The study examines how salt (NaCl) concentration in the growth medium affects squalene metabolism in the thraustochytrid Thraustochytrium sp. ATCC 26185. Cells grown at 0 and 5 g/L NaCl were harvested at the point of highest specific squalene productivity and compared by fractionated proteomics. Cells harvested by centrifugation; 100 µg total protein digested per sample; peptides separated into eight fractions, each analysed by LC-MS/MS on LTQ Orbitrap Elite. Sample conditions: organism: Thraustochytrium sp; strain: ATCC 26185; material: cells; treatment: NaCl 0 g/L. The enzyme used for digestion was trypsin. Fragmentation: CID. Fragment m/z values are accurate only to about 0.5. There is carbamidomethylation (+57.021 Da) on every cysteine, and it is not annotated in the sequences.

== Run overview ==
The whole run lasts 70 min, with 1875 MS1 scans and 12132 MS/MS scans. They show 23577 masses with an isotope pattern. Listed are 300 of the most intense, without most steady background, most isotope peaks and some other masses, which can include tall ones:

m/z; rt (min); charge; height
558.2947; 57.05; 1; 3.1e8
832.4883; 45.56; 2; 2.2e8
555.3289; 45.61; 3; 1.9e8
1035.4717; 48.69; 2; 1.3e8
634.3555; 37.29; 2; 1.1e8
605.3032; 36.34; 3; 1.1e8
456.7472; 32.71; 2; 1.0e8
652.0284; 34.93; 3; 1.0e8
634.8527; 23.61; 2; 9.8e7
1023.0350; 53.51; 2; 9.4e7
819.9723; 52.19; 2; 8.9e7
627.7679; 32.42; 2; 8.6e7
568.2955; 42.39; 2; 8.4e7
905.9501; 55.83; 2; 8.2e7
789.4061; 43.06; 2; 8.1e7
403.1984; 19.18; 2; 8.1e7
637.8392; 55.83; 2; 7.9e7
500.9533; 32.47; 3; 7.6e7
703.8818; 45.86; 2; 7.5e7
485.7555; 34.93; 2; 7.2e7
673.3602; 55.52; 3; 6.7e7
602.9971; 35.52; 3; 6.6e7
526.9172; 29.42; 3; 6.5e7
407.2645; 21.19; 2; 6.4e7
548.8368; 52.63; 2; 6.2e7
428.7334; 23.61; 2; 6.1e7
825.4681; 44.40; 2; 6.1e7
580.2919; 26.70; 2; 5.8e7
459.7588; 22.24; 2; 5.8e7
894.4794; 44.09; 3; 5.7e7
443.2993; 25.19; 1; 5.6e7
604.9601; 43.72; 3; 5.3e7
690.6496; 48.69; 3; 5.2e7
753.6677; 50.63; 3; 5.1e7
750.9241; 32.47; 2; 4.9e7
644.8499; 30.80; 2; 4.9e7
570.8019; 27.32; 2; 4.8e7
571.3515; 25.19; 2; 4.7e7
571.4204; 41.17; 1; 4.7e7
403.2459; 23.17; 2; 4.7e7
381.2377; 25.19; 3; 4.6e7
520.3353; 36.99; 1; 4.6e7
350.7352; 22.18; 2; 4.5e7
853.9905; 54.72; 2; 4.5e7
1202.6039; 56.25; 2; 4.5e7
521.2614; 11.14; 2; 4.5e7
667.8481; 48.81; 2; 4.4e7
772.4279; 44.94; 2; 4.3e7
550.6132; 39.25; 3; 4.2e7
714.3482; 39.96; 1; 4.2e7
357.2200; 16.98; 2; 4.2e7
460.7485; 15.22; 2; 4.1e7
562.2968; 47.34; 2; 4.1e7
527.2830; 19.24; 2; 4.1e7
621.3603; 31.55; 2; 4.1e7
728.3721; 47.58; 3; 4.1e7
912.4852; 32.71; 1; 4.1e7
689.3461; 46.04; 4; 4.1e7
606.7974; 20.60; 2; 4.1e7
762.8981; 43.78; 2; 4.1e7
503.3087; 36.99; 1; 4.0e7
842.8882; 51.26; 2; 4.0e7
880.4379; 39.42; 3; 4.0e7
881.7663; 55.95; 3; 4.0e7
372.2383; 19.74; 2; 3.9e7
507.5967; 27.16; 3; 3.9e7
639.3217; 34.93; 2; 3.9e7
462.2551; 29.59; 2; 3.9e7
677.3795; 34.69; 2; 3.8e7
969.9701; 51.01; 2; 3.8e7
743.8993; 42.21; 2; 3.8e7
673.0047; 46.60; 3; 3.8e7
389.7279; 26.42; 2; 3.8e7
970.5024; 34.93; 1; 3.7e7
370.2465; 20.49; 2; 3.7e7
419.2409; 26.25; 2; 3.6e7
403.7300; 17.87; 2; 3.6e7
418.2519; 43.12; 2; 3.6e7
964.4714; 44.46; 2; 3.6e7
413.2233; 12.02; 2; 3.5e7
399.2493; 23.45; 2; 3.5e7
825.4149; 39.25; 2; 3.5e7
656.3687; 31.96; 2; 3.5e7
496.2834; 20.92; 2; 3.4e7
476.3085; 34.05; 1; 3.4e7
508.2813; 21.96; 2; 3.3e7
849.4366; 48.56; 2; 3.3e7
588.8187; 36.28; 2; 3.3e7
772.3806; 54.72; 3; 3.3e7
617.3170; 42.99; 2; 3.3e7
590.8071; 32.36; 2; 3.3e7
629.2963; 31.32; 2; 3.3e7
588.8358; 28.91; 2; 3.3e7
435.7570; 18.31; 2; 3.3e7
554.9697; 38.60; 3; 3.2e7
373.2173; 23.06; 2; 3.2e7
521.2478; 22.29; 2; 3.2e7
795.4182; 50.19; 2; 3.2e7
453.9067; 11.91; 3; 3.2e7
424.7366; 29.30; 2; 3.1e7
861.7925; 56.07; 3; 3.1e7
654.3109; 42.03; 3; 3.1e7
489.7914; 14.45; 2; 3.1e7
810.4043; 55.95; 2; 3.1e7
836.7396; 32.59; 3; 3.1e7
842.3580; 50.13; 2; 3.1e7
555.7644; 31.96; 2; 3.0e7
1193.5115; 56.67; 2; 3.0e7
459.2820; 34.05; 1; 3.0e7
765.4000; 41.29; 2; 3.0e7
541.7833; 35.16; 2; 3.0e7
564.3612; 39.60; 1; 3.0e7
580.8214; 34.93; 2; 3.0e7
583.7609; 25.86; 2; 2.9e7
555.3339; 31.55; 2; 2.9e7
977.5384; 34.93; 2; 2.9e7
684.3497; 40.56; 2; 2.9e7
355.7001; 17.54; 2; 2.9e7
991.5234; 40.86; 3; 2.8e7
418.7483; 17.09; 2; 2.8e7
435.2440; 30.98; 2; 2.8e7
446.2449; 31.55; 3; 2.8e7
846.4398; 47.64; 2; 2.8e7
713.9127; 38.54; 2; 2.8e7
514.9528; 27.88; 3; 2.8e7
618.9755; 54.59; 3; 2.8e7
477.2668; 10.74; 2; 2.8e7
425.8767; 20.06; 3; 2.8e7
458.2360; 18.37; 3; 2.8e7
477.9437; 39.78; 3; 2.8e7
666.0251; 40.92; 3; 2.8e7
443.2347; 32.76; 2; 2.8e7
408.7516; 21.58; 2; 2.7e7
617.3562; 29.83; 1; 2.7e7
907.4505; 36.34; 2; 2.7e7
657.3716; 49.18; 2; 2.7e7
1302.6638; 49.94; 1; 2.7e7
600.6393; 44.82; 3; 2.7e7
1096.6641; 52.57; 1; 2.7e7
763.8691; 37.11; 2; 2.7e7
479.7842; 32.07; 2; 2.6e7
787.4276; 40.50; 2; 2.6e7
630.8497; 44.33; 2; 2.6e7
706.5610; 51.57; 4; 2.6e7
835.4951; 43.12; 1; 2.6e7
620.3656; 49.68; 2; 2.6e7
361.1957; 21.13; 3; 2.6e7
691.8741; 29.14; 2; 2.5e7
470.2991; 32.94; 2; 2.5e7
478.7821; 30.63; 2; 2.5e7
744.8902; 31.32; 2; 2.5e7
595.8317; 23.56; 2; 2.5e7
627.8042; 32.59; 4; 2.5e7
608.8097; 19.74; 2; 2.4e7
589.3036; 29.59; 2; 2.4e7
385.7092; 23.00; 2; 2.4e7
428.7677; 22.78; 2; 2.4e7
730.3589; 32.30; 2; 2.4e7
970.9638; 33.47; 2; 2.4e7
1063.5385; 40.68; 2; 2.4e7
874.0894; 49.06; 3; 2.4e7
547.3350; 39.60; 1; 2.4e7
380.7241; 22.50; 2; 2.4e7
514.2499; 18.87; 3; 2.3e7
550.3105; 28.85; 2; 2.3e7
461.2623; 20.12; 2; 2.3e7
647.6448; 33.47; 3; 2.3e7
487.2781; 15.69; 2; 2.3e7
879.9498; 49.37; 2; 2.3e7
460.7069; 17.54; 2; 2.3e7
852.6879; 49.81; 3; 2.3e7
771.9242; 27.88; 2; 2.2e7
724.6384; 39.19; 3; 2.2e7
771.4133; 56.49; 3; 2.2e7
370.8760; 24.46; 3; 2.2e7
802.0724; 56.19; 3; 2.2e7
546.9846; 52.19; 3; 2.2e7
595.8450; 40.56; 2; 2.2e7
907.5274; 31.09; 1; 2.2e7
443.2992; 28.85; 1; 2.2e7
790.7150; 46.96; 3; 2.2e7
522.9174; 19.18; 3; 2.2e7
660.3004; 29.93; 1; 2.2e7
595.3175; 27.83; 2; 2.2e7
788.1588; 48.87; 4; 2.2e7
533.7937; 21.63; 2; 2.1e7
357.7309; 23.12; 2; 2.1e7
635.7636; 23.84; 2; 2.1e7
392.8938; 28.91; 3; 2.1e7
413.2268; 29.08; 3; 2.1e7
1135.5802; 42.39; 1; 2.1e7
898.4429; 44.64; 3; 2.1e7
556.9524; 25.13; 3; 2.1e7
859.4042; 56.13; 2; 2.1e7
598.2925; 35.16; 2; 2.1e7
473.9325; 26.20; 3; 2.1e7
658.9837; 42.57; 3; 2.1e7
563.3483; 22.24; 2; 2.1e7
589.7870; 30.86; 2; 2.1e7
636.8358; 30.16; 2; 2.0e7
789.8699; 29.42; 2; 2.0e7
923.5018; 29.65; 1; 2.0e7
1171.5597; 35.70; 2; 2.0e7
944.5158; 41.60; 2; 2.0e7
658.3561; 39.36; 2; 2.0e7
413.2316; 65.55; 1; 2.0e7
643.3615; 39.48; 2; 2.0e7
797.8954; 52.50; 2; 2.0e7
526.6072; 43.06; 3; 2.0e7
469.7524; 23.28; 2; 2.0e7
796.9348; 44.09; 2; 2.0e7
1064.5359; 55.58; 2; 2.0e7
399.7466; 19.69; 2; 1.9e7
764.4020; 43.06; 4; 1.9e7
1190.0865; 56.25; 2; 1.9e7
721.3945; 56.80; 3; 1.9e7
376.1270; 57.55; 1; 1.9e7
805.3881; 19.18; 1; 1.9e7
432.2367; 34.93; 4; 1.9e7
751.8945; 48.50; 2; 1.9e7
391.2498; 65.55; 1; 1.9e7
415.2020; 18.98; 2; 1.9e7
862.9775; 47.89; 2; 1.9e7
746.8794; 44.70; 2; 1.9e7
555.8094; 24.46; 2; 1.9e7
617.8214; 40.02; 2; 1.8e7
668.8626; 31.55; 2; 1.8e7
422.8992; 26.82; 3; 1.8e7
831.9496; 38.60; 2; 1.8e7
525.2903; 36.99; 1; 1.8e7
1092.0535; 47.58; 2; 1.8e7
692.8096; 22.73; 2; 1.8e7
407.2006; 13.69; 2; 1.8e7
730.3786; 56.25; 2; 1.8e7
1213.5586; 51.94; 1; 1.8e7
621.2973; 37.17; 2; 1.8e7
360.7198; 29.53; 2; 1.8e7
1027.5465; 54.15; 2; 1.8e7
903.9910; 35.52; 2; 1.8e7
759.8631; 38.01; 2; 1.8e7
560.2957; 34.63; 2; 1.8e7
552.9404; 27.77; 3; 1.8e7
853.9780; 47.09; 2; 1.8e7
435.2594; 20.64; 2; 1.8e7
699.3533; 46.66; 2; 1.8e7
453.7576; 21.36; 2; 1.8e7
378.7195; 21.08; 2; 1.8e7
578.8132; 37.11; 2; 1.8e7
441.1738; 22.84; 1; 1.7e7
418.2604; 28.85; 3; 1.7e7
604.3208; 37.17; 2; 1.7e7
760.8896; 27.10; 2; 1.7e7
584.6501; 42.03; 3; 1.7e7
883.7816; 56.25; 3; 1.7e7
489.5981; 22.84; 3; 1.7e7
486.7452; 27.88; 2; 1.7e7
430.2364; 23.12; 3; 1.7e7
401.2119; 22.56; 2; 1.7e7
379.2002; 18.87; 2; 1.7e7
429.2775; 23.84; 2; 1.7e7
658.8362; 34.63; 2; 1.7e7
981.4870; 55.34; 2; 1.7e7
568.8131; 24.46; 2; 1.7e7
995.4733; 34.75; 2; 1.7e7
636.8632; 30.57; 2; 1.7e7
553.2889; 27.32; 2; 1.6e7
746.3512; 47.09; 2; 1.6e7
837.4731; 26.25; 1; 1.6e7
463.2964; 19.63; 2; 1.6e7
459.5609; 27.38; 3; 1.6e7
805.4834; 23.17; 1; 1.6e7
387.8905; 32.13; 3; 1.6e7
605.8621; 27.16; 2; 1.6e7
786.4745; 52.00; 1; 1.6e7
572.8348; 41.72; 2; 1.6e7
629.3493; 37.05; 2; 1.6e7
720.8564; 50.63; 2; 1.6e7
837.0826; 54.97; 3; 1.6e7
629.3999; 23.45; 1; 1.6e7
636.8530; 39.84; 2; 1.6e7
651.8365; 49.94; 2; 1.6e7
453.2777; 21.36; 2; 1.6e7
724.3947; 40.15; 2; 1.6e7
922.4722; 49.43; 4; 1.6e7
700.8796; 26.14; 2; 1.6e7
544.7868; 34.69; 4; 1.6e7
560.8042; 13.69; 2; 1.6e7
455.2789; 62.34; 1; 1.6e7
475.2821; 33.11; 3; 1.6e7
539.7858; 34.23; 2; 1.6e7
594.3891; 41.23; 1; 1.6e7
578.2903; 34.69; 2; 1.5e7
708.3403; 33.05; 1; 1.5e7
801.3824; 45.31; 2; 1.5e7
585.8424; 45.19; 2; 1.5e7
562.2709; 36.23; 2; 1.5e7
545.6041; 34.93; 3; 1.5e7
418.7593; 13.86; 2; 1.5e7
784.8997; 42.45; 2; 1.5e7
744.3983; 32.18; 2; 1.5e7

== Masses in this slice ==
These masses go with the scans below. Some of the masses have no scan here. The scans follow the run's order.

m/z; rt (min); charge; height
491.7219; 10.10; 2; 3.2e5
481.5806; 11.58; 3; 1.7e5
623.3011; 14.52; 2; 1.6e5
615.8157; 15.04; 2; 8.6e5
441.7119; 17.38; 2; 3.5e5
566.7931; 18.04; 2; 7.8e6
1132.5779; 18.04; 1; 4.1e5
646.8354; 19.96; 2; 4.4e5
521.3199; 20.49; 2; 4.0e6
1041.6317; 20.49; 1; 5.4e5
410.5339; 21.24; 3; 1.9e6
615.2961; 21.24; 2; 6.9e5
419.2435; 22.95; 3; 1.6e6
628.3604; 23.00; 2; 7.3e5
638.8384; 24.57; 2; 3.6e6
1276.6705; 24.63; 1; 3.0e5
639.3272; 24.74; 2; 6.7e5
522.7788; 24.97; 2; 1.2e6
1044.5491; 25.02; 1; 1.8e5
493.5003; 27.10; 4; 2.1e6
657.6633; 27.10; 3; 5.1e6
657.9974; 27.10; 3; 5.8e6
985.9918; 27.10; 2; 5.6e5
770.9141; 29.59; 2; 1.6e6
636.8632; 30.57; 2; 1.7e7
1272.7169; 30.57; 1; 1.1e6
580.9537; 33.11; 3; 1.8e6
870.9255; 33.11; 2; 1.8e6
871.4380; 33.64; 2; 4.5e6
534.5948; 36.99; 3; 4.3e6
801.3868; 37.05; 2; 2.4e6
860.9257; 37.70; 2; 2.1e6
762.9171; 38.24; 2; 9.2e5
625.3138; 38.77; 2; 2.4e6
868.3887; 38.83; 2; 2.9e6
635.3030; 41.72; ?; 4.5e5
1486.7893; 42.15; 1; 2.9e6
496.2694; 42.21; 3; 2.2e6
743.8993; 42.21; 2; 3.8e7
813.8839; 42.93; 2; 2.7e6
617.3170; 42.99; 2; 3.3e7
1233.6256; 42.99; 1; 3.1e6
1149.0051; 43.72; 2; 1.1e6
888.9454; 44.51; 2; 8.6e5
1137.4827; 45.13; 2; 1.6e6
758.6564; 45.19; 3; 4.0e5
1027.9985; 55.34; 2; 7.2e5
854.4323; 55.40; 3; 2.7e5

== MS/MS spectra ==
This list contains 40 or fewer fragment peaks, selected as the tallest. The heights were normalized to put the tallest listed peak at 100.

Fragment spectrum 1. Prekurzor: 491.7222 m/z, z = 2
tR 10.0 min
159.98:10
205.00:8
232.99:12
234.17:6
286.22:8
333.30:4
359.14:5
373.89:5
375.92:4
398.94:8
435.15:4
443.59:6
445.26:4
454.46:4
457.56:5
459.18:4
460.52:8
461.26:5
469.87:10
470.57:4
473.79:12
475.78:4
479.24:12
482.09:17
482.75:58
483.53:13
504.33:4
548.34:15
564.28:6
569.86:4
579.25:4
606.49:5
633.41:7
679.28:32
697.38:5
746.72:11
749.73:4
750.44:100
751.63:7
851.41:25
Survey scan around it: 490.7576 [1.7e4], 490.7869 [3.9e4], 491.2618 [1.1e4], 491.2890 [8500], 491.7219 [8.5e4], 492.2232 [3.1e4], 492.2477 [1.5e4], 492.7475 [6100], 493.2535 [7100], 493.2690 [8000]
Annotated peaks: 234.17 (y2) | 548.34 (y5) | 679.28 (y6) | 750.44 (y7) | 851.41 (y8) | 232.99 (b2) | 435.15 (b4) | 564.28 (b5) | 286.22 (b3-H2O) | 482.75 (precursor-H2O++) | 751.63 (y7 isotope)
Best match: MTAMENASK
Chance of being right: 0.99

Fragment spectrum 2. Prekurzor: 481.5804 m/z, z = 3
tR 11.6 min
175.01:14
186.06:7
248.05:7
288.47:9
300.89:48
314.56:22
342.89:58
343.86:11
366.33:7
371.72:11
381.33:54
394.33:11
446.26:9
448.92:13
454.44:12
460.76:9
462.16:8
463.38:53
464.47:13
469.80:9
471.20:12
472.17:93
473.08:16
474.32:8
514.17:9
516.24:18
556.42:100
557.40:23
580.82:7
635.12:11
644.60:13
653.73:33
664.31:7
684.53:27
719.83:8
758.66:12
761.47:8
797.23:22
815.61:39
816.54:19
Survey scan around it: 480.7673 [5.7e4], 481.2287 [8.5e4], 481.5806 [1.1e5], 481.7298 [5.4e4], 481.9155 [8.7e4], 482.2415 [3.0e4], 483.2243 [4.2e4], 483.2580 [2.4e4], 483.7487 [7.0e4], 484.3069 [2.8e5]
Annotated peaks: 175.01 (y1) | 644.60 (y6) | 758.66 (y8) | 815.61 (y9) | 653.73 (y14++) | 394.33 (b4) | 371.72 (b8++) | 514.17 (b12++) | 635.12 (b14++) | 684.53 (y7-NH3) | 366.33 (a4) | 816.54 (y9 isotope)
Best match: HGAQPHGGGGIGLER
Chance of being right: 0.99

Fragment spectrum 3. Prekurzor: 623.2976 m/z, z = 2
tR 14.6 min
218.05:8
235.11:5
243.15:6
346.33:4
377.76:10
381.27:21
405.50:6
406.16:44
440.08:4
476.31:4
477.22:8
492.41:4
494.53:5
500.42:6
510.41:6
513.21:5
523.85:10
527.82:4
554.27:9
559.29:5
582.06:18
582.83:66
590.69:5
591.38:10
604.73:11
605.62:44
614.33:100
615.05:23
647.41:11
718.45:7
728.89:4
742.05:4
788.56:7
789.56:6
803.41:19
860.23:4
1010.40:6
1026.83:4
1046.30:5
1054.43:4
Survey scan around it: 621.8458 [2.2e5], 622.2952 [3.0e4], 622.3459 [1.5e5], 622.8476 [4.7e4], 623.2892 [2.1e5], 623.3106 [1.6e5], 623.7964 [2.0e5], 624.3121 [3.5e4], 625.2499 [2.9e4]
Annotated peaks: 647.41 (y5) | 803.41 (y7) | 523.85 (y9++) | 559.29 (y10++) | 381.27 (y3-H2O) | 1054.43 (b10-NH3) | 718.45 (a7) | 614.33 (precursor-H2O++)
Best match: QAGWGVM[Oxidation]TSHR
Chance of being right: 0.99

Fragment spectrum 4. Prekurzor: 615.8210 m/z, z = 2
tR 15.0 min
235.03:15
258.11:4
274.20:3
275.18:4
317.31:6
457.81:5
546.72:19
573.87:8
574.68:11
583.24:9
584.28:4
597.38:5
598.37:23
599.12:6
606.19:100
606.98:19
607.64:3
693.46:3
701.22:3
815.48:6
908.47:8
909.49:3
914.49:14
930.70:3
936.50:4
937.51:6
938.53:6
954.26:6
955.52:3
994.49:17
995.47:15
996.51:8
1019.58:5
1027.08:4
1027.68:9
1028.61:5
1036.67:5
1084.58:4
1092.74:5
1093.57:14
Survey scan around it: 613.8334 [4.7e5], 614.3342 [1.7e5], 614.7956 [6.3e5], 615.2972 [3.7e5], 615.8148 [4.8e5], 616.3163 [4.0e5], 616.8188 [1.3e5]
Annotated peaks: 317.31 (y3) | 693.46 (y6) | 908.47 (y8) | 1036.67 (y9) | 1093.57 (y10) | 701.22 (b6) | 815.48 (b7) | 914.49 (b8) | 1027.68 (b9) | 1084.58 (b10) | 1019.58 (y9-NH3) | 909.49 (y8 isotope) | 1028.61 (b9 isotope)
Best match: HGQSQYNVLGK
Chance of being right: 0.99

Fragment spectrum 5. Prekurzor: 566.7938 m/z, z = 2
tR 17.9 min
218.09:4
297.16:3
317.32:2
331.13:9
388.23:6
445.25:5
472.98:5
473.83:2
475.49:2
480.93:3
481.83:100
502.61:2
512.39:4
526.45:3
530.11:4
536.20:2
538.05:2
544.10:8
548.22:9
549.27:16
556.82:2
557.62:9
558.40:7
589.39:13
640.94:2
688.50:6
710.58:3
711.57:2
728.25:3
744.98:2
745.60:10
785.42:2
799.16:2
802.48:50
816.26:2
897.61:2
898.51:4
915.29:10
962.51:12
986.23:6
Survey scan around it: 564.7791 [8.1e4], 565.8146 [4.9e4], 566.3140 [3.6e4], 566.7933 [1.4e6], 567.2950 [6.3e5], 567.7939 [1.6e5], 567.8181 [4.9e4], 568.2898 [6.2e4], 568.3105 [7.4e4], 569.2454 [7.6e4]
Annotated peaks: 218.09 (y2) | 317.32 (y3) | 475.49 (y5) | 589.39 (y6) | 688.50 (y7) | 745.60 (y8) | 802.48 (y9) | 962.51 (y10) | 481.83 (y10++) | 331.13 (b3) | 445.25 (b5) | 544.10 (b6) | 816.26 (b9) | 915.29 (b10) | 785.42 (y9-NH3) | 526.45 (b6-H2O) | 897.61 (b10-H2O) | 898.51 (b10-NH3) | 557.62 (precursor-H2O++)
Best match: GLCGGVNSAVAK
Chance of being right: 0.99

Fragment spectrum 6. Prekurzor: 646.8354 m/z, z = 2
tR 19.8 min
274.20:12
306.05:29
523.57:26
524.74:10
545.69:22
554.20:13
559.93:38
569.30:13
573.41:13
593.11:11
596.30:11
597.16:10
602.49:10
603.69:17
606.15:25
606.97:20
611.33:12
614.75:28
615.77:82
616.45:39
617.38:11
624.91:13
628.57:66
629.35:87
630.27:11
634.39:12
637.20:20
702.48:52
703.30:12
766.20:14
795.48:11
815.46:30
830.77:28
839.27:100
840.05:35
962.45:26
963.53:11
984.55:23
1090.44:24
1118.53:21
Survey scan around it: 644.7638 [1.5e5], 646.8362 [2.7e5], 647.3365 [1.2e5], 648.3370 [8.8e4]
Annotated peaks: 274.20 (y2) | 702.48 (y6) | 815.46 (y7) | 962.45 (y8) | 1090.44 (y10) | 545.69 (y10++) | 596.30 (y11++) | 1118.53 (b11) | 703.30 (y6 isotope) | 963.53 (y8 isotope)
Best match: TTGAM[Oxidation]LSNQVVR
Chance of being right: 0.99

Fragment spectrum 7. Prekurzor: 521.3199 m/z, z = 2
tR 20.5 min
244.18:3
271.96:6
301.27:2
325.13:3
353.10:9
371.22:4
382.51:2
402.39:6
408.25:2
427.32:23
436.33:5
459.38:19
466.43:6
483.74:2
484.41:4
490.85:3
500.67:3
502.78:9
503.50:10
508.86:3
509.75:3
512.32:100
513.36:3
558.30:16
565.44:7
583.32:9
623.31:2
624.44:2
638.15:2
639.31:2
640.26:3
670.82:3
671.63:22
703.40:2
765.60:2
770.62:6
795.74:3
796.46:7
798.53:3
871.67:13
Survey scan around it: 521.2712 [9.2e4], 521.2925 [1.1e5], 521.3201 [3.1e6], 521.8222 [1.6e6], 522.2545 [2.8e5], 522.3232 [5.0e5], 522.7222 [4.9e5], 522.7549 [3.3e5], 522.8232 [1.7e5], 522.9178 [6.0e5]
Annotated peaks: 301.27 (y3) | 402.39 (y4) | 459.38 (y5) | 558.30 (y6) | 671.63 (y7) | 871.67 (y9) | 436.33 (y9++) | 371.22 (b4) | 484.41 (b5) | 583.32 (b6) | 640.26 (b7) | 798.53 (b9) | 427.32 (y9-H2O++) | 353.10 (b4-H2O) | 466.43 (b5-H2O) | 565.44 (b6-H2O) | 512.32 (precursor-H2O++)
Best match: VATVIVGTGPK
Chance of being right: 0.99

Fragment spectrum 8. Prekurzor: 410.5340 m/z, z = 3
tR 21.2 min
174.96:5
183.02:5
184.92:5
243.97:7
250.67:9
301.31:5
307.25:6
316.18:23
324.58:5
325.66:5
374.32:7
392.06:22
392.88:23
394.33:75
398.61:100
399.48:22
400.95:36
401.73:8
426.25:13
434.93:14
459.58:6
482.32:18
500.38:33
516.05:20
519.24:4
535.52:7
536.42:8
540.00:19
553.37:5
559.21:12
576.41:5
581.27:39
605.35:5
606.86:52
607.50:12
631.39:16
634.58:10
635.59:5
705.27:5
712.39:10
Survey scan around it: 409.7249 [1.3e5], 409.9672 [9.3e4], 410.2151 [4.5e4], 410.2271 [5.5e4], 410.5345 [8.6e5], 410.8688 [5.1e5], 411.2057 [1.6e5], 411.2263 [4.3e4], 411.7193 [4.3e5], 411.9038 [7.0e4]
Annotated peaks: 631.39 (y5) | 316.18 (y5++) | 394.33 (y7++) | 516.05 (y9++) | 426.25 (b4-NH3) | 250.67 (b5++ or y4++) | 482.32 (y4-H2O or b5-H2O) | 500.38 (y4 or b5) | 712.39 (b7-H2O or y6-H2O)
Best match: QAGWGVMTSHR
Chance of being right: 0.99

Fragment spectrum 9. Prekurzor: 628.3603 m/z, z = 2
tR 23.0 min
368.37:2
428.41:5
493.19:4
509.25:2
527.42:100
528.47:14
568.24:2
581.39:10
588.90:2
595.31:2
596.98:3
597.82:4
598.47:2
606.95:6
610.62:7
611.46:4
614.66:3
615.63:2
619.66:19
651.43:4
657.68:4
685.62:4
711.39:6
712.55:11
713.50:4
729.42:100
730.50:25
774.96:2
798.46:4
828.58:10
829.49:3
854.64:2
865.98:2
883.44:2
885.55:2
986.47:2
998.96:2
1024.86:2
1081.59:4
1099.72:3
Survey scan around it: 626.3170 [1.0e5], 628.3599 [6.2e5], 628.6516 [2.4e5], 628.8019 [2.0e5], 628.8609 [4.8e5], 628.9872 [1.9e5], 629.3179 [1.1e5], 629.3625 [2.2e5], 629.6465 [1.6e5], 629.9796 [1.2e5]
Annotated peaks: 428.41 (y4) | 527.42 (y5) | 1099.72 (y11) | 614.66 (b6) | 729.42 (b7) | 828.58 (b8) | 711.39 (b7-H2O) | 712.55 (b7-NH3) | 619.66 (precursor-H2O++) | 528.47 (y5 isotope) | 713.50 (b7-NH3 isotope) | 730.50 (b7 isotope) | 829.49 (b8 isotope)
Best match: RTGSIVDVPVGR
Chance of being right: 0.99

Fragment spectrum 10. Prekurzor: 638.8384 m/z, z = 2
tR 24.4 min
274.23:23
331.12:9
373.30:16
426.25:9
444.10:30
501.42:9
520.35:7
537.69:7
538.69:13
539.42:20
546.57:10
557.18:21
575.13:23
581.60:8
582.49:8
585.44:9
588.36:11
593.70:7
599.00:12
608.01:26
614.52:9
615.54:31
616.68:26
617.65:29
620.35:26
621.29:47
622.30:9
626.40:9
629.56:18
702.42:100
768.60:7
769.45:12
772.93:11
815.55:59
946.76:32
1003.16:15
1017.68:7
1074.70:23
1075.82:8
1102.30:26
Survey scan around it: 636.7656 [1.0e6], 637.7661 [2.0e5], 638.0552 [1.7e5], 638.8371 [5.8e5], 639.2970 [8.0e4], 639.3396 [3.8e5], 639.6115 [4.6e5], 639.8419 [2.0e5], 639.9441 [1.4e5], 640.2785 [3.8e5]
Against scan 6, this peptide measures about 15.99 Da lighter. The peaks in common include scan 6's y2, y6 and y7. Moved by the same mass, divided by the ion's charge: that scan's y8 to 946.76, y10 to 1074.70, y10++ to 537.69, y11++ to 588.36.
Annotated peaks: 274.23 (y2) | 373.30 (y3) | 501.42 (y4) | 615.54 (y5) | 702.42 (y6) | 815.55 (y7) | 946.76 (y8) | 1017.68 (y9) | 1074.70 (y10) | 537.69 (y10++) | 588.36 (y11++) | 331.12 (b4) | 575.13 (b6) | 444.10 (b5-H2O) | 557.18 (b6-H2O) | 1075.82 (y10 isotope)
Best match: TTGAMLSNQVVR
Chance of being right: 0.99

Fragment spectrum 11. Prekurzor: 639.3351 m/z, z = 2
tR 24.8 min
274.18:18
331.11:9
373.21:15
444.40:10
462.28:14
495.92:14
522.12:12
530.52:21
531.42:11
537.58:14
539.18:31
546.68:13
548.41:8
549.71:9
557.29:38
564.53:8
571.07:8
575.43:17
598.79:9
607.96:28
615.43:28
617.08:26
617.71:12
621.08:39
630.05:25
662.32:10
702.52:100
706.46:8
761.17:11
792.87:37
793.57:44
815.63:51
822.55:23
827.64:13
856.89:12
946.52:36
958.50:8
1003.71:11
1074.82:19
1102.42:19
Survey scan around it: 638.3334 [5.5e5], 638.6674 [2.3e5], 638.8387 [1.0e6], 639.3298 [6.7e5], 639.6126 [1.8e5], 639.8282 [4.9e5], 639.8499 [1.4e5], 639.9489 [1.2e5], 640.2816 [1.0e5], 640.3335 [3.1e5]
Annotated peaks: 274.18 (y2) | 373.21 (y3) | 615.43 (y5) | 702.52 (y6) | 815.63 (y7) | 946.52 (y8) | 1074.82 (y10) | 331.11 (b4) | 462.28 (b5) | 575.43 (b6) | 662.32 (b7) | 1003.71 (b10) | 444.40 (b5-H2O) | 557.29 (b6-H2O) | 630.05 (precursor-H2O++)
Best match: TTGAMLSNQVVR picked at isotope +1
Chance of being right: 0.99

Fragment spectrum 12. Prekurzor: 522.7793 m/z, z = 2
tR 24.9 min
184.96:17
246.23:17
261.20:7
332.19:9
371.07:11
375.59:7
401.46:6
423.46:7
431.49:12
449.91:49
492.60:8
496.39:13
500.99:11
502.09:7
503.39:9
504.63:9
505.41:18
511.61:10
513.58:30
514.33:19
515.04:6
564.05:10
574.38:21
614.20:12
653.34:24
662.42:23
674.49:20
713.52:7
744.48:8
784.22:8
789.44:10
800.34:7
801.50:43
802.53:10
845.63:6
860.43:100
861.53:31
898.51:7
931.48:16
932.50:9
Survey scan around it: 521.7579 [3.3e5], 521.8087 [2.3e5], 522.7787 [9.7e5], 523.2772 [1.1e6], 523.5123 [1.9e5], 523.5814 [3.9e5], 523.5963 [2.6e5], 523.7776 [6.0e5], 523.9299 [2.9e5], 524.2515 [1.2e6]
Annotated peaks: 261.20 (y2) | 332.19 (y3) | 431.49 (y4) | 674.49 (y6) | 789.44 (y7) | 860.43 (y8) | 931.48 (y9) | 184.96 (b2) | 371.07 (b4) | 614.20 (b6) | 713.52 (b7) | 784.22 (b8) | 898.51 (b9) | 513.58 (precursor-H2O++) | 861.53 (y8 isotope) | 932.50 (y9 isotope)
Best match: IAADGWVANK
Chance of being right: 0.99

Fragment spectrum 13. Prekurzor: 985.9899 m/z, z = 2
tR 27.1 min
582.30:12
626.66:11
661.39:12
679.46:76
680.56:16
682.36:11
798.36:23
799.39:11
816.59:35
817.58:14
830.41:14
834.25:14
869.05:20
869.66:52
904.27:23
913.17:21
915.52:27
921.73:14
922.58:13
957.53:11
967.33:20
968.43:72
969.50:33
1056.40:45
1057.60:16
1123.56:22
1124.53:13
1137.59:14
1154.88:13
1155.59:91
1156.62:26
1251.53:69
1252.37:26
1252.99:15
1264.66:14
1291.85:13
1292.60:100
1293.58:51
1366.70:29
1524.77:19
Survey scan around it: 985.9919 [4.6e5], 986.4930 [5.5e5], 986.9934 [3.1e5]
Annotated peaks: 582.30 (y5) | 679.46 (y6) | 816.59 (y7) | 915.52 (y8) | 1123.56 (y10) | 1251.53 (y12) | 1366.70 (y13) | 1524.77 (y15) | 869.05 (y17++) | 1056.40 (b11) | 1155.59 (b12) | 1292.60 (b13) | 913.17 (b18++) | 661.39 (y6-H2O) | 798.36 (y7-H2O) | 830.41 (b9-H2O) | 1137.59 (b12-H2O) | 957.53 (a10) | 1264.66 (a13) | 680.56 (y6 isotope) | 817.58 (y7 isotope) | 1057.60 (b11 isotope) | 1124.53 (y10 isotope) | 1156.62 (b12 isotope) | 1252.37 (y12 isotope) | 1293.58 (b13 isotope)
Best match: SFVISADGAHAVHPNYASK
Chance of being right: 0.99

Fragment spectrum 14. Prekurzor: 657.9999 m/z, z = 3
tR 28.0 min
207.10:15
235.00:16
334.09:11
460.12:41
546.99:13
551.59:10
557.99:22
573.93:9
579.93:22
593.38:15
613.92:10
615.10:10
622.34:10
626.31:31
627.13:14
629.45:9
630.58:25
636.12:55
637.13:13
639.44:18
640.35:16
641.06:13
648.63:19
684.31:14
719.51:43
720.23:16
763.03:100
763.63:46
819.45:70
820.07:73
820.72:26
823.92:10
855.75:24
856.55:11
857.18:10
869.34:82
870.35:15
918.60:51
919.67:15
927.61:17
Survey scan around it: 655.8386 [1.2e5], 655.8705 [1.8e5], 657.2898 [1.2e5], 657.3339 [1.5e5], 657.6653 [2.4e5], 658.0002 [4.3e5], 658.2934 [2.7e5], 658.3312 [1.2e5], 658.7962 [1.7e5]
Annotated peaks: 626.31 (y12++) | 684.31 (y13++) | 719.51 (y14++) | 763.03 (y15++) | 819.45 (y16++) | 546.99 (y16+++) | 334.09 (b3) | 720.23 (b7) | 207.10 (a2) | 579.93 (y17+++ or b17+++) | 869.34 (b17++ or y17++)
Best match: SFVISADGAHAVHPNYASK picked at isotope +1
Chance of being right: 0.85
Other contenders: SFVISADGAHAVHPN[Deamidated]YASK [0.05]
The extra dalton could be deamidation or an isotope peak.

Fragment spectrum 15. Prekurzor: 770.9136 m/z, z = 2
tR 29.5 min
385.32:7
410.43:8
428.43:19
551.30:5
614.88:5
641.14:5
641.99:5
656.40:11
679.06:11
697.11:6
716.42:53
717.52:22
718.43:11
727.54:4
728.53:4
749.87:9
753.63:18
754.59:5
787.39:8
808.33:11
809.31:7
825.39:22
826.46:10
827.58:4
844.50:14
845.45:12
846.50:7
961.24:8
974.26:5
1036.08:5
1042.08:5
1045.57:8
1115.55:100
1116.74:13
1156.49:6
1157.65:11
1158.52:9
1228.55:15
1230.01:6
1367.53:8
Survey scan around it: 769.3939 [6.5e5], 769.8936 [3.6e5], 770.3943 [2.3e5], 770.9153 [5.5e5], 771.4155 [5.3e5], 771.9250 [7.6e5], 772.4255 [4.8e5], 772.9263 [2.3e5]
Annotated peaks: 385.32 (y3) | 716.42 (y6) | 787.39 (y7) | 844.50 (y8) | 1157.65 (y11) | 825.39 (b9) | 1156.49 (b12) | 551.30 (b6-NH3) | 717.52 (y6 isotope) | 1158.52 (y11 isotope)
Best match: VNAVLAEGAPSM[Oxidation]PIR
Chance of being right: 0.90

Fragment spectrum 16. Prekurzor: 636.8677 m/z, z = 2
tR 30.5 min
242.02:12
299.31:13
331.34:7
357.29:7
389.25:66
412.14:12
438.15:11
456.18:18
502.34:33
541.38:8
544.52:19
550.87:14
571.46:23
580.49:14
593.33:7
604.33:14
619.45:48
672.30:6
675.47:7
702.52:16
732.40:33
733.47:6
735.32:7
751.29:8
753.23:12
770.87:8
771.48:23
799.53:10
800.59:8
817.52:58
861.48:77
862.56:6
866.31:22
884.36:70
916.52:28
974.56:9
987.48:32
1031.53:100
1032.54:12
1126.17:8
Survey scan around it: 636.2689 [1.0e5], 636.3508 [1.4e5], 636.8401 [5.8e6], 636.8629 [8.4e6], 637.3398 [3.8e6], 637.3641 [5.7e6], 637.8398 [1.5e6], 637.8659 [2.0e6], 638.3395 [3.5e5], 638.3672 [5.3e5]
Annotated peaks: 389.25 (y3) | 502.34 (y4) | 702.52 (y6) | 817.52 (y7) | 916.52 (y8) | 987.48 (y9) | 550.87 (y10++) | 357.29 (b4) | 456.18 (b5) | 571.46 (b6) | 672.30 (b7) | 771.48 (b8) | 884.36 (b9) | 799.53 (y7-H2O) | 438.15 (b5-H2O)
Best match: TAIAVDTVINQK
Chance of being right: 0.99

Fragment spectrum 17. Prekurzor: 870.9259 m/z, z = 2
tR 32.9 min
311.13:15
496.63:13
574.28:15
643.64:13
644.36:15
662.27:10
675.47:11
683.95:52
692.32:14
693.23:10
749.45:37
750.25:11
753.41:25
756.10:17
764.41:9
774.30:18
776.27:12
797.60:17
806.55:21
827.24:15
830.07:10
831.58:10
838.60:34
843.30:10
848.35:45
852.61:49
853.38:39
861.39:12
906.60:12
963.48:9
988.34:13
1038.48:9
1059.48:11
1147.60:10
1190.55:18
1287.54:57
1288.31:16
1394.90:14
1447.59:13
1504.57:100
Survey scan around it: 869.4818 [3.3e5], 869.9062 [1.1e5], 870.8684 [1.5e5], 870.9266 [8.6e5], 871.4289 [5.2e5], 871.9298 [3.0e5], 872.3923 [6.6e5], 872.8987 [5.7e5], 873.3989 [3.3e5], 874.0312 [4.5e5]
Annotated peaks: 574.28 (y5) | 774.30 (y7) | 988.34 (y9) | 1059.48 (y10) | 1190.55 (y11) | 1287.54 (y12) | 644.36 (y12++) | 1447.59 (y13) | 1504.57 (y14) | 753.41 (b7) | 1038.48 (b10) | 848.35 (b8-H2O)
Best match: HVGCPMAITAENLAEK
Chance of being right: 0.99

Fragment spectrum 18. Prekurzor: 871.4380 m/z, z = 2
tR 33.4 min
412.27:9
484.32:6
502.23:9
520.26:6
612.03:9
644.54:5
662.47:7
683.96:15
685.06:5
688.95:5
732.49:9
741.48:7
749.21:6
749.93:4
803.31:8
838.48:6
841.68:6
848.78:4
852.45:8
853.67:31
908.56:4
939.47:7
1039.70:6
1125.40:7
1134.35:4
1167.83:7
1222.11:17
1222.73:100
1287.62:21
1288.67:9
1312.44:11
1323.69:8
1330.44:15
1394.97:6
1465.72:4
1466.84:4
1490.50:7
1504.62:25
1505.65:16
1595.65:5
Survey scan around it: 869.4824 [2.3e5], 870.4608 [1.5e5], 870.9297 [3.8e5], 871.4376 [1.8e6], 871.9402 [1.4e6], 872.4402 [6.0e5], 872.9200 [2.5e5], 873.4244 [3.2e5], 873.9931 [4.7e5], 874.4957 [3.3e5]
Annotated peaks: 1287.62 (y12) | 644.54 (y12++) | 1504.62 (y14) | 484.32 (b9++) | 1465.72 (b14) | 838.48 (a8) | 939.47 (a9) | 1288.67 (y12 isotope) | 1466.84 (b14 isotope) | 1505.65 (y14 isotope)
Best match: HVGCPMAITAENLAEK picked at isotope +1
Chance of being right: 0.60

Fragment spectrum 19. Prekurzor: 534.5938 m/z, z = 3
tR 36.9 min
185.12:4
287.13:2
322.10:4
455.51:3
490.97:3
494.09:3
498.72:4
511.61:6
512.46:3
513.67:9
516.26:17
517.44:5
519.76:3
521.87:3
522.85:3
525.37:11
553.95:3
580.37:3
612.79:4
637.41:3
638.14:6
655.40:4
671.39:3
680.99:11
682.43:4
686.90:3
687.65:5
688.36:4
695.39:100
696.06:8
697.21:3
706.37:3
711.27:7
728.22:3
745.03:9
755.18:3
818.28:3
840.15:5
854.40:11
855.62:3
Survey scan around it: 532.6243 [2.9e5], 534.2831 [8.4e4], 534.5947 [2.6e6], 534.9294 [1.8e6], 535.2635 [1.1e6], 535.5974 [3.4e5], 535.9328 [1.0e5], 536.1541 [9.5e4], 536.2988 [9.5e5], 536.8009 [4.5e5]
Annotated peaks: 322.10 (y2) | 682.43 (y5) | 455.51 (y7++) | 498.72 (y8++) | 580.37 (y9++) | 695.39 (y11++) | 745.03 (y12++) | 525.37 (b9++) | 516.26 (b9-H2O++) | 185.12 (a2)
Best match: LVDDYSKVEACFR
Chance of being right: 0.99

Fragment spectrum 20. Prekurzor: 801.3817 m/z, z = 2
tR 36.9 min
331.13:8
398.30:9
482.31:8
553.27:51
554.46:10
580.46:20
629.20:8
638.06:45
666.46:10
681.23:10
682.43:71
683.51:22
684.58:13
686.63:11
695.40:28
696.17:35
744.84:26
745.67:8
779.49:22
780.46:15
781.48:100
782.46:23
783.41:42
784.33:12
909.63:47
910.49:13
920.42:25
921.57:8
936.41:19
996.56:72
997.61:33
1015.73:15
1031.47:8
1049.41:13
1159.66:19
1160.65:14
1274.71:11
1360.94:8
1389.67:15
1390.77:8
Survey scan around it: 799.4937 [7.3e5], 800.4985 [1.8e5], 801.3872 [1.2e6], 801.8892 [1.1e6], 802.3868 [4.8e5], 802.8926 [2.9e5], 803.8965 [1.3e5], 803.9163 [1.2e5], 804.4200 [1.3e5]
The same neutral mass as scan 19, at another charge and at about the same time. The peaks in common include scan 19's y5, y9++, y11++ and y12++.
Annotated peaks: 482.31 (y3) | 553.27 (y4) | 682.43 (y5) | 781.48 (y6) | 909.63 (y7) | 996.56 (y8) | 1159.66 (y9) | 580.46 (y9++) | 1274.71 (y10) | 638.06 (y10++) | 1389.67 (y11) | 695.40 (y11++) | 744.84 (y12++) | 920.42 (b8) | 1049.41 (b9) | 1031.47 (b9-H2O) | 554.46 (y4 isotope) | 683.51 (y5 isotope) | 782.46 (y6 isotope) | 910.49 (y7 isotope) | 921.57 (b8 isotope) | 997.61 (y8 isotope) | 1160.65 (y9 isotope) | 1390.77 (y11 isotope)
Best match: LVDDYSKVEACFR
Chance of being right: 0.99

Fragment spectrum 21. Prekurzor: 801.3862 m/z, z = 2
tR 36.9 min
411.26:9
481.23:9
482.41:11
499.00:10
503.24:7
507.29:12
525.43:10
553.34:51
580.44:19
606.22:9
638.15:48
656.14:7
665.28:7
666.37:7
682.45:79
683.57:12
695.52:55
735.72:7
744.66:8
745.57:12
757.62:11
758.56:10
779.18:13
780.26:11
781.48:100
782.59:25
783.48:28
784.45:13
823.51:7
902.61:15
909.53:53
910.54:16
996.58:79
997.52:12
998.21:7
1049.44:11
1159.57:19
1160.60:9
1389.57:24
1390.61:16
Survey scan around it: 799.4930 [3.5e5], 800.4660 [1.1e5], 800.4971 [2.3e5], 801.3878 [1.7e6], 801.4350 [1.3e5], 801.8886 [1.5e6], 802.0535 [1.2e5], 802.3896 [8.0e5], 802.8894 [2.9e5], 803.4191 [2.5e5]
The same neutral mass as scan 19, at another charge and at about the same time. Shared peaks include that scan's b9++, y5, y8++, y9++ and y11++.
Annotated peaks: 482.41 (y3) | 553.34 (y4) | 682.45 (y5) | 781.48 (y6) | 909.53 (y7) | 996.58 (y8) | 499.00 (y8++) | 1159.57 (y9) | 580.44 (y9++) | 638.15 (y10++) | 1389.57 (y11) | 695.52 (y11++) | 606.22 (b5) | 411.26 (b7++) | 1049.44 (b9) | 525.43 (b9++) | 902.61 (b8-H2O) | 683.57 (y5 isotope) | 782.59 (y6 isotope) | 910.54 (y7 isotope) | 997.52 (y8 isotope) | 1160.60 (y9 isotope) | 1390.61 (y11 isotope)
Best match: LVDDYSKVEACFR
Chance of being right: 0.99

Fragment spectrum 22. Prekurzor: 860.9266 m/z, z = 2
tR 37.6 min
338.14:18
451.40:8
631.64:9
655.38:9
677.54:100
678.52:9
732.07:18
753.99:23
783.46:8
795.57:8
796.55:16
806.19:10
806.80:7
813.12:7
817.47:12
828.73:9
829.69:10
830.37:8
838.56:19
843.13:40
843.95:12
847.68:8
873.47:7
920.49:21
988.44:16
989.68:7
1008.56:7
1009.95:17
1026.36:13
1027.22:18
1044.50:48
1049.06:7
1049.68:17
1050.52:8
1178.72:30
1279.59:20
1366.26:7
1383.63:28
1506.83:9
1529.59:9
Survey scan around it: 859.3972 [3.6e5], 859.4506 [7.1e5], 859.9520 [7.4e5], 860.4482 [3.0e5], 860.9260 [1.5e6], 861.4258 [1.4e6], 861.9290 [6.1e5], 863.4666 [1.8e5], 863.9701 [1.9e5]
Annotated peaks: 338.14 (y2) | 451.40 (y3) | 677.54 (y5) | 806.19 (y6) | 920.49 (y7) | 1049.68 (y8) | 1178.72 (y9) | 1279.59 (y10) | 1506.83 (y12) | 753.99 (y12++) | 1044.50 (b9) | 1383.63 (b12) | 655.38 (b6-NH3) | 783.46 (b7-H2O) | 1026.36 (b9-H2O) | 1529.59 (b13-NH3) | 678.52 (y5 isotope) | 1050.52 (y8 isotope)
Best match: TINLTEENEPEIYR
Chance of being right: 0.99

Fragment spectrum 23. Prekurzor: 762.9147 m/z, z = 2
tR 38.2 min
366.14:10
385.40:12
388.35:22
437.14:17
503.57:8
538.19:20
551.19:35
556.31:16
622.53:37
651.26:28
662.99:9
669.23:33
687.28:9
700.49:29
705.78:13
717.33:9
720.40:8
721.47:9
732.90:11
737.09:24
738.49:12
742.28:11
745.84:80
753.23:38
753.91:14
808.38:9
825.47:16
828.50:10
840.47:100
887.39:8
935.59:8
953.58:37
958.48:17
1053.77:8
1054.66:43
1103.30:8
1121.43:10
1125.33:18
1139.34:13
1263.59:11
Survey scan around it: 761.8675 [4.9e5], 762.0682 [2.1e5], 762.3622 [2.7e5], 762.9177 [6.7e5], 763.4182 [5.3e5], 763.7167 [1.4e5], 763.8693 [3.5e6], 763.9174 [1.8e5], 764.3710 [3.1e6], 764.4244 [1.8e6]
Relative to scan 15, this peptide measures about 16.00 Da lighter. Shared peaks include scan 15's b9 and y3. Moved by the same mass: scan 15's y6 to 700.49, y8 to 828.50.
Annotated peaks: 385.40 (y3) | 700.49 (y6) | 828.50 (y8) | 825.47 (b9) | 366.14 (b4-H2O) | 808.38 (b9-NH3) | 753.91 (precursor-H2O++)
Best match: VNAVLAEGAPSMPIR
Chance of being right: 0.90

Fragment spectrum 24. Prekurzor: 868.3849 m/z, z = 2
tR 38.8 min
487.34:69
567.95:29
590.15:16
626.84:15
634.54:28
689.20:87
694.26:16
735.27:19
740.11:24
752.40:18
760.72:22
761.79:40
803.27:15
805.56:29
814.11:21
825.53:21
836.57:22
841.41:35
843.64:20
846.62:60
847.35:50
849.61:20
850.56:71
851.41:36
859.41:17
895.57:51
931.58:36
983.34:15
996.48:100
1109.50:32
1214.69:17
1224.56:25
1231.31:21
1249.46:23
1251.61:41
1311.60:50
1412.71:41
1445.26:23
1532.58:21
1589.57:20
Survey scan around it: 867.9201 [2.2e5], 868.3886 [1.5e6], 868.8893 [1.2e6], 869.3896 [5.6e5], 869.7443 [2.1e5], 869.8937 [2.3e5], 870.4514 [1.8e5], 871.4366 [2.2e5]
Annotated peaks: 487.34 (y5) | 634.54 (y6) | 735.27 (y7) | 895.57 (y8) | 996.48 (y9) | 1109.50 (y10) | 1224.56 (y11) | 1311.60 (y12) | 1412.71 (y13) | 740.11 (b6) | 841.41 (b7) | 1249.46 (b10) | 1532.58 (b13) | 1589.57 (b14) | 983.34 (b8-H2O) | 1231.31 (b10-H2O) | 859.41 (precursor-H2O++)
Best match: CYTSDITCTFPVSGK
Chance of being right: 0.99

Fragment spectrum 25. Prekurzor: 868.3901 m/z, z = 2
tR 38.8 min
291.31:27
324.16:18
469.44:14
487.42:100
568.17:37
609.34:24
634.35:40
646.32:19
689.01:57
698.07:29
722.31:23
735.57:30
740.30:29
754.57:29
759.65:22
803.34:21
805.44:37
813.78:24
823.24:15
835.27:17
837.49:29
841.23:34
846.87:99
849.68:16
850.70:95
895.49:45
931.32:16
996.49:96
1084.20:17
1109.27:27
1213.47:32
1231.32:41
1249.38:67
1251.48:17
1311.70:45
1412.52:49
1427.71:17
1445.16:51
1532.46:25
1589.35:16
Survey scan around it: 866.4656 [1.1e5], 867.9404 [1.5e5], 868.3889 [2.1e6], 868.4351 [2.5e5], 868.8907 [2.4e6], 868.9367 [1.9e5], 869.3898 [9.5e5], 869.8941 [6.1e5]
The same precursor as scan 24 and at about the same time. The peaks in common include scan 24's y5, y6, y7, y8, y9, y10, y12 and y13.
Annotated peaks: 291.31 (y3) | 487.42 (y5) | 634.35 (y6) | 735.57 (y7) | 895.49 (y8) | 996.49 (y9) | 1109.27 (y10) | 1311.70 (y12) | 1412.52 (y13) | 324.16 (b2) | 740.30 (b6) | 841.23 (b7) | 1249.38 (b10) | 1532.46 (b13) | 698.07 (y13-H2O++) | 609.34 (b5-H2O) | 722.31 (b6-H2O) | 823.24 (b7-H2O) | 1427.71 (b12-H2O)
Best match: CYTSDITCTFPVSGK
Chance of being right: 0.99

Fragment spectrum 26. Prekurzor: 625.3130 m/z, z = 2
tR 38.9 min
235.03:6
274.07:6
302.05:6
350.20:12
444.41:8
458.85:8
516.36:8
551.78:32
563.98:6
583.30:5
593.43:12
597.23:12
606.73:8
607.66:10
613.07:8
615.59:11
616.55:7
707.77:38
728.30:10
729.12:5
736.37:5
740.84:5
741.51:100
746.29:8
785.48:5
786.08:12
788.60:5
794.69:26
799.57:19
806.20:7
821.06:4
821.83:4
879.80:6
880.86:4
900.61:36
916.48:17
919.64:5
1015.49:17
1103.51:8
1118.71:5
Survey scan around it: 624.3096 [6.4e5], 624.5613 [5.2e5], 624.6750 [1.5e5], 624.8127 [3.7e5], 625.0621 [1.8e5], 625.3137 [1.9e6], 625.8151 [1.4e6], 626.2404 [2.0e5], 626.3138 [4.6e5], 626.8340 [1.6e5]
Annotated peaks: 444.41 (y4) | 900.61 (y8) | 1015.49 (y9) | 551.78 (y10++) | 235.03 (b2) | 350.20 (b3) | 806.20 (b7) | 919.64 (b8) | 1103.51 (b10) | 785.48 (y7-H2O)
Best match: M[Oxidation]SDPDMILAIK
Chance of being right: 0.95

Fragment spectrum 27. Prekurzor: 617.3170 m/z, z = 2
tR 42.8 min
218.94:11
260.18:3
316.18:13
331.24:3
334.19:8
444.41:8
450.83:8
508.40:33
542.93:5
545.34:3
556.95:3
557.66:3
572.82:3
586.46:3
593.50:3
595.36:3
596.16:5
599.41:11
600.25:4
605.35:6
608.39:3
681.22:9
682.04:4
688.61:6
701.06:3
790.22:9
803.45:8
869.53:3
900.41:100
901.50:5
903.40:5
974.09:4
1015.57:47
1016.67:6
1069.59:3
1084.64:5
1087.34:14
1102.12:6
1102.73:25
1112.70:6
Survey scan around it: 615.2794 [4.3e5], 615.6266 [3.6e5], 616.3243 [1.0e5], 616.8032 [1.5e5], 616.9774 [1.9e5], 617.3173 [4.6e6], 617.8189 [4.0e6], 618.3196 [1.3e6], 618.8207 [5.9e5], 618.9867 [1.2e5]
Against scan 26, the neutral mass is about 15.99 Da lighter. The peaks in common include scan 26's y4, y8 and y9. Shifted by that mass: that scan's b2 to 218.94, b3 to 334.19, b7 to 790.22, b8 to 903.40, b10 to 1087.34.
Annotated peaks: 260.18 (y2) | 331.24 (y3) | 444.41 (y4) | 688.61 (y6) | 803.45 (y7) | 900.41 (y8) | 450.83 (y8++) | 1015.57 (y9) | 508.40 (y9++) | 1102.73 (y10) | 218.94 (b2) | 334.19 (b3) | 790.22 (b7) | 903.40 (b8) | 1087.34 (b10) | 1084.64 (y10-H2O) | 316.18 (b3-H2O) | 1069.59 (b10-H2O) | 608.39 (precursor-H2O++) | 901.50 (y8 isotope) | 1016.67 (y9 isotope)
Best match: MSDPDMILAIK
Chance of being right: 0.99

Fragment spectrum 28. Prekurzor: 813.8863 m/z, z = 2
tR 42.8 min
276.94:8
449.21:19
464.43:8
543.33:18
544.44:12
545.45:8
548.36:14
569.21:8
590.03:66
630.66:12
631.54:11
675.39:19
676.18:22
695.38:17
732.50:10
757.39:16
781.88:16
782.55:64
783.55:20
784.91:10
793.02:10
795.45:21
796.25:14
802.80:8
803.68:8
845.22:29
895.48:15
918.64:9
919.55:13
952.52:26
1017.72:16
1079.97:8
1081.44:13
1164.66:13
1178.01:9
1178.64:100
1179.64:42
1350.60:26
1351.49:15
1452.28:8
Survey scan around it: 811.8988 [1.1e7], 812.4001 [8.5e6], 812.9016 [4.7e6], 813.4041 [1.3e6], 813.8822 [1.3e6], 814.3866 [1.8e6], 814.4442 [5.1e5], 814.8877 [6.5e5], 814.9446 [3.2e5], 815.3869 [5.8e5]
Annotated peaks: 548.36 (y4) | 695.38 (y5) | 782.55 (y6) | 895.48 (y7) | 952.52 (y8) | 1081.44 (y9) | 1178.64 (y10) | 590.03 (y10++) | 1350.60 (y12) | 676.18 (y12++) | 757.39 (y13++) | 449.21 (b4) | 675.39 (b6) | 732.50 (b7) | 783.55 (y6 isotope) | 1179.64 (y10 isotope) | 1351.49 (y12 isotope)
Best match: LYGDPEGLSFCNVR
Chance of being right: 0.99

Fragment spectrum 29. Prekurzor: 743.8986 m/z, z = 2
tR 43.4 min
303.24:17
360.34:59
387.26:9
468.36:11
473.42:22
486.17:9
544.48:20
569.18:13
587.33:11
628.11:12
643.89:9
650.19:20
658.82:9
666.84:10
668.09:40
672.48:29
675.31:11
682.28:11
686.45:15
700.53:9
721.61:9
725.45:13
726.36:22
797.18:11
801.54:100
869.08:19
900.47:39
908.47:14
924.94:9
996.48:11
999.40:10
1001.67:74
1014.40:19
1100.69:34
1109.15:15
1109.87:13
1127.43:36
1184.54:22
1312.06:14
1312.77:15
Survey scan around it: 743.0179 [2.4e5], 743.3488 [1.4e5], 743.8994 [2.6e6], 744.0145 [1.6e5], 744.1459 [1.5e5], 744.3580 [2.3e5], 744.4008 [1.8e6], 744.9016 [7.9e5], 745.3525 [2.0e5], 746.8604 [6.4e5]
Annotated peaks: 303.24 (y3) | 360.34 (y4) | 473.42 (y5) | 544.48 (y6) | 672.48 (y7) | 801.54 (y8) | 900.47 (y9) | 1001.67 (y10) | 1100.69 (y11) | 643.89 (y13++) | 700.53 (y14++) | 387.26 (b4) | 486.17 (b5) | 587.33 (b6) | 686.45 (b7) | 1014.40 (b10) | 1127.43 (b11) | 1184.54 (b12) | 1312.77 (b14) | 468.36 (b5-H2O) | 569.18 (b6-H2O) | 996.48 (b10-H2O)
Best match: SLGEVTVEQALGGAR
Chance of being right: 0.99

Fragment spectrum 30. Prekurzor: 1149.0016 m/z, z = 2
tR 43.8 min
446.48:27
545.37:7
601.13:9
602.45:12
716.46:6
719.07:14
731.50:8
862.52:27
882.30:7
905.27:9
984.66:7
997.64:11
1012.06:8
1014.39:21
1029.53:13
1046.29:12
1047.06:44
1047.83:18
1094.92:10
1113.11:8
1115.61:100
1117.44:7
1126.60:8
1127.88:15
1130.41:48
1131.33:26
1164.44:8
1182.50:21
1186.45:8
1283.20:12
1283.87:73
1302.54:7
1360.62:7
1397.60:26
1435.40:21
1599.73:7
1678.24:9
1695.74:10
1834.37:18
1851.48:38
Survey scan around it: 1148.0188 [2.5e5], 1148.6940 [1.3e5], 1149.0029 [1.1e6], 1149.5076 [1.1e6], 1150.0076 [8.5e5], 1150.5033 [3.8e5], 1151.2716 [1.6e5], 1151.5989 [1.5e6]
Annotated peaks: 446.48 (y4) | 545.37 (y5) | 602.45 (y6) | 731.50 (y7) | 862.52 (y8) | 1115.61 (y11) | 1186.45 (y12) | 1283.87 (y13) | 1397.60 (y14) | 1014.39 (b8) | 1182.50 (b10) | 1435.40 (b13) | 1695.74 (b15) | 1851.48 (b17) | 882.30 (b7-H2O) | 997.64 (b8-NH3) | 1164.44 (b10-H2O)
Best match: CWSSDTYNPAPGVMEGVP[Oxidation]SAR
Chance of being right: 0.90

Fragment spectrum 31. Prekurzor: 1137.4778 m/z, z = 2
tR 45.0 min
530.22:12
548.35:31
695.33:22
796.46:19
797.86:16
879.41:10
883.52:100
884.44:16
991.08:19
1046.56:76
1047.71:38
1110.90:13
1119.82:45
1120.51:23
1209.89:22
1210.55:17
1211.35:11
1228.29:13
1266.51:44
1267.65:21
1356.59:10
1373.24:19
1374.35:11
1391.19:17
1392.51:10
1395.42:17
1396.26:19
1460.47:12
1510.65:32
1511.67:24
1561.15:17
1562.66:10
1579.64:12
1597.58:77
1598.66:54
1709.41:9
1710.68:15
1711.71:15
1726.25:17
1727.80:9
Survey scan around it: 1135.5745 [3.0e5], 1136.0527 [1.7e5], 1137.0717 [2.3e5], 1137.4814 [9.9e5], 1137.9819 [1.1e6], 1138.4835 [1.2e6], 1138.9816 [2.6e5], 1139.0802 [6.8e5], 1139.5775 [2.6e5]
Annotated peaks: 548.35 (y6) | 695.33 (y7) | 796.46 (y8) | 883.52 (y9) | 1046.56 (y10) | 1266.51 (y12) | 1395.42 (y13) | 1510.65 (y14) | 1597.58 (y15) | 1710.68 (y16) | 879.41 (b8) | 1228.29 (b11) | 1579.64 (b14) | 530.22 (y6-H2O) | 1210.55 (b11-H2O) | 1460.47 (b13-H2O) | 884.44 (y9 isotope) | 1047.71 (y10 isotope) | 1267.65 (y12 isotope) | 1396.26 (y13 isotope) | 1511.67 (y14 isotope) | 1598.66 (y15 isotope) | 1711.71 (y16 isotope)
Best match: MDESTLSDEGYYSTFGTSGAR
Chance of being right: 0.99

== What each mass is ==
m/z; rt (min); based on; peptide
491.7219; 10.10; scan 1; MTAMENASK
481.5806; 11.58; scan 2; HGAQPHGGGGIGLER
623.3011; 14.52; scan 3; QAGWGVM[Oxidation]TSHR
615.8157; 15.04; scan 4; HGQSQYNVLGK
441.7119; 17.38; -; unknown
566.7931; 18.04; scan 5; GLCGGVNSAVAK
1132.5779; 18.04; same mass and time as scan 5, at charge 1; GLCGGVNSAVAK
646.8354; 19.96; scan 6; TTGAM[Oxidation]LSNQVVR
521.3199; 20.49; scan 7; VATVIVGTGPK
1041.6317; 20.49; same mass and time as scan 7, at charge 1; VATVIVGTGPK
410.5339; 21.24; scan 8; QAGWGVMTSHR
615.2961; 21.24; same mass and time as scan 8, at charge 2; QAGWGVMTSHR
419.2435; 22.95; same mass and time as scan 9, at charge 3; RTGSIVDVPVGR
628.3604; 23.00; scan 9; RTGSIVDVPVGR
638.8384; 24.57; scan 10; TTGAMLSNQVVR
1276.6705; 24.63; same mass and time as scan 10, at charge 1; TTGAMLSNQVVR
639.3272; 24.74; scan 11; TTGAMLSNQVVR picked at isotope +1
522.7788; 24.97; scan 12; IAADGWVANK
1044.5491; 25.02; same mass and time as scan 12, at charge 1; IAADGWVANK
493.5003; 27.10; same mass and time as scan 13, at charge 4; SFVISADGAHAVHPNYASK
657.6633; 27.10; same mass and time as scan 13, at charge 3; SFVISADGAHAVHPNYASK
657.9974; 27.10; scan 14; SFVISADGAHAVHPNYASK picked at isotope +1
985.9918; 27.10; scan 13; SFVISADGAHAVHPNYASK
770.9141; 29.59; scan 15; VNAVLAEGAPSM[Oxidation]PIR
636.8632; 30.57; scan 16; TAIAVDTVINQK
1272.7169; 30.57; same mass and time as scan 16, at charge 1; TAIAVDTVINQK
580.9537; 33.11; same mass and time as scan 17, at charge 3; HVGCPMAITAENLAEK
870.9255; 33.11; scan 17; HVGCPMAITAENLAEK
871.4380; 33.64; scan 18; HVGCPMAITAENLAEK picked at isotope +1 (uncertain)
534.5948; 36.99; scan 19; LVDDYSKVEACFR
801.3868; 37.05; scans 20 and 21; LVDDYSKVEACFR
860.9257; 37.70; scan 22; TINLTEENEPEIYR
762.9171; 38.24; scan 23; VNAVLAEGAPSMPIR
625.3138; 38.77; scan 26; M[Oxidation]SDPDMILAIK
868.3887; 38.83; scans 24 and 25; CYTSDITCTFPVSGK
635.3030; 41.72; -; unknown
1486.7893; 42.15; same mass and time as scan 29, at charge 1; SLGEVTVEQALGGAR
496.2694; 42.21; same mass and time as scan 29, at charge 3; SLGEVTVEQALGGAR
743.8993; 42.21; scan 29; SLGEVTVEQALGGAR
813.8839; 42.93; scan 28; LYGDPEGLSFCNVR
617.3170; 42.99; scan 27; MSDPDMILAIK
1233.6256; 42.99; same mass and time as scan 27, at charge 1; MSDPDMILAIK
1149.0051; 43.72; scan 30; CWSSDTYNPAPGVMEGVP[Oxidation]SAR
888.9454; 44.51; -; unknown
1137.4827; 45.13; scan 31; MDESTLSDEGYYSTFGTSGAR
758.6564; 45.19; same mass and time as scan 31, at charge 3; MDESTLSDEGYYSTFGTSGAR
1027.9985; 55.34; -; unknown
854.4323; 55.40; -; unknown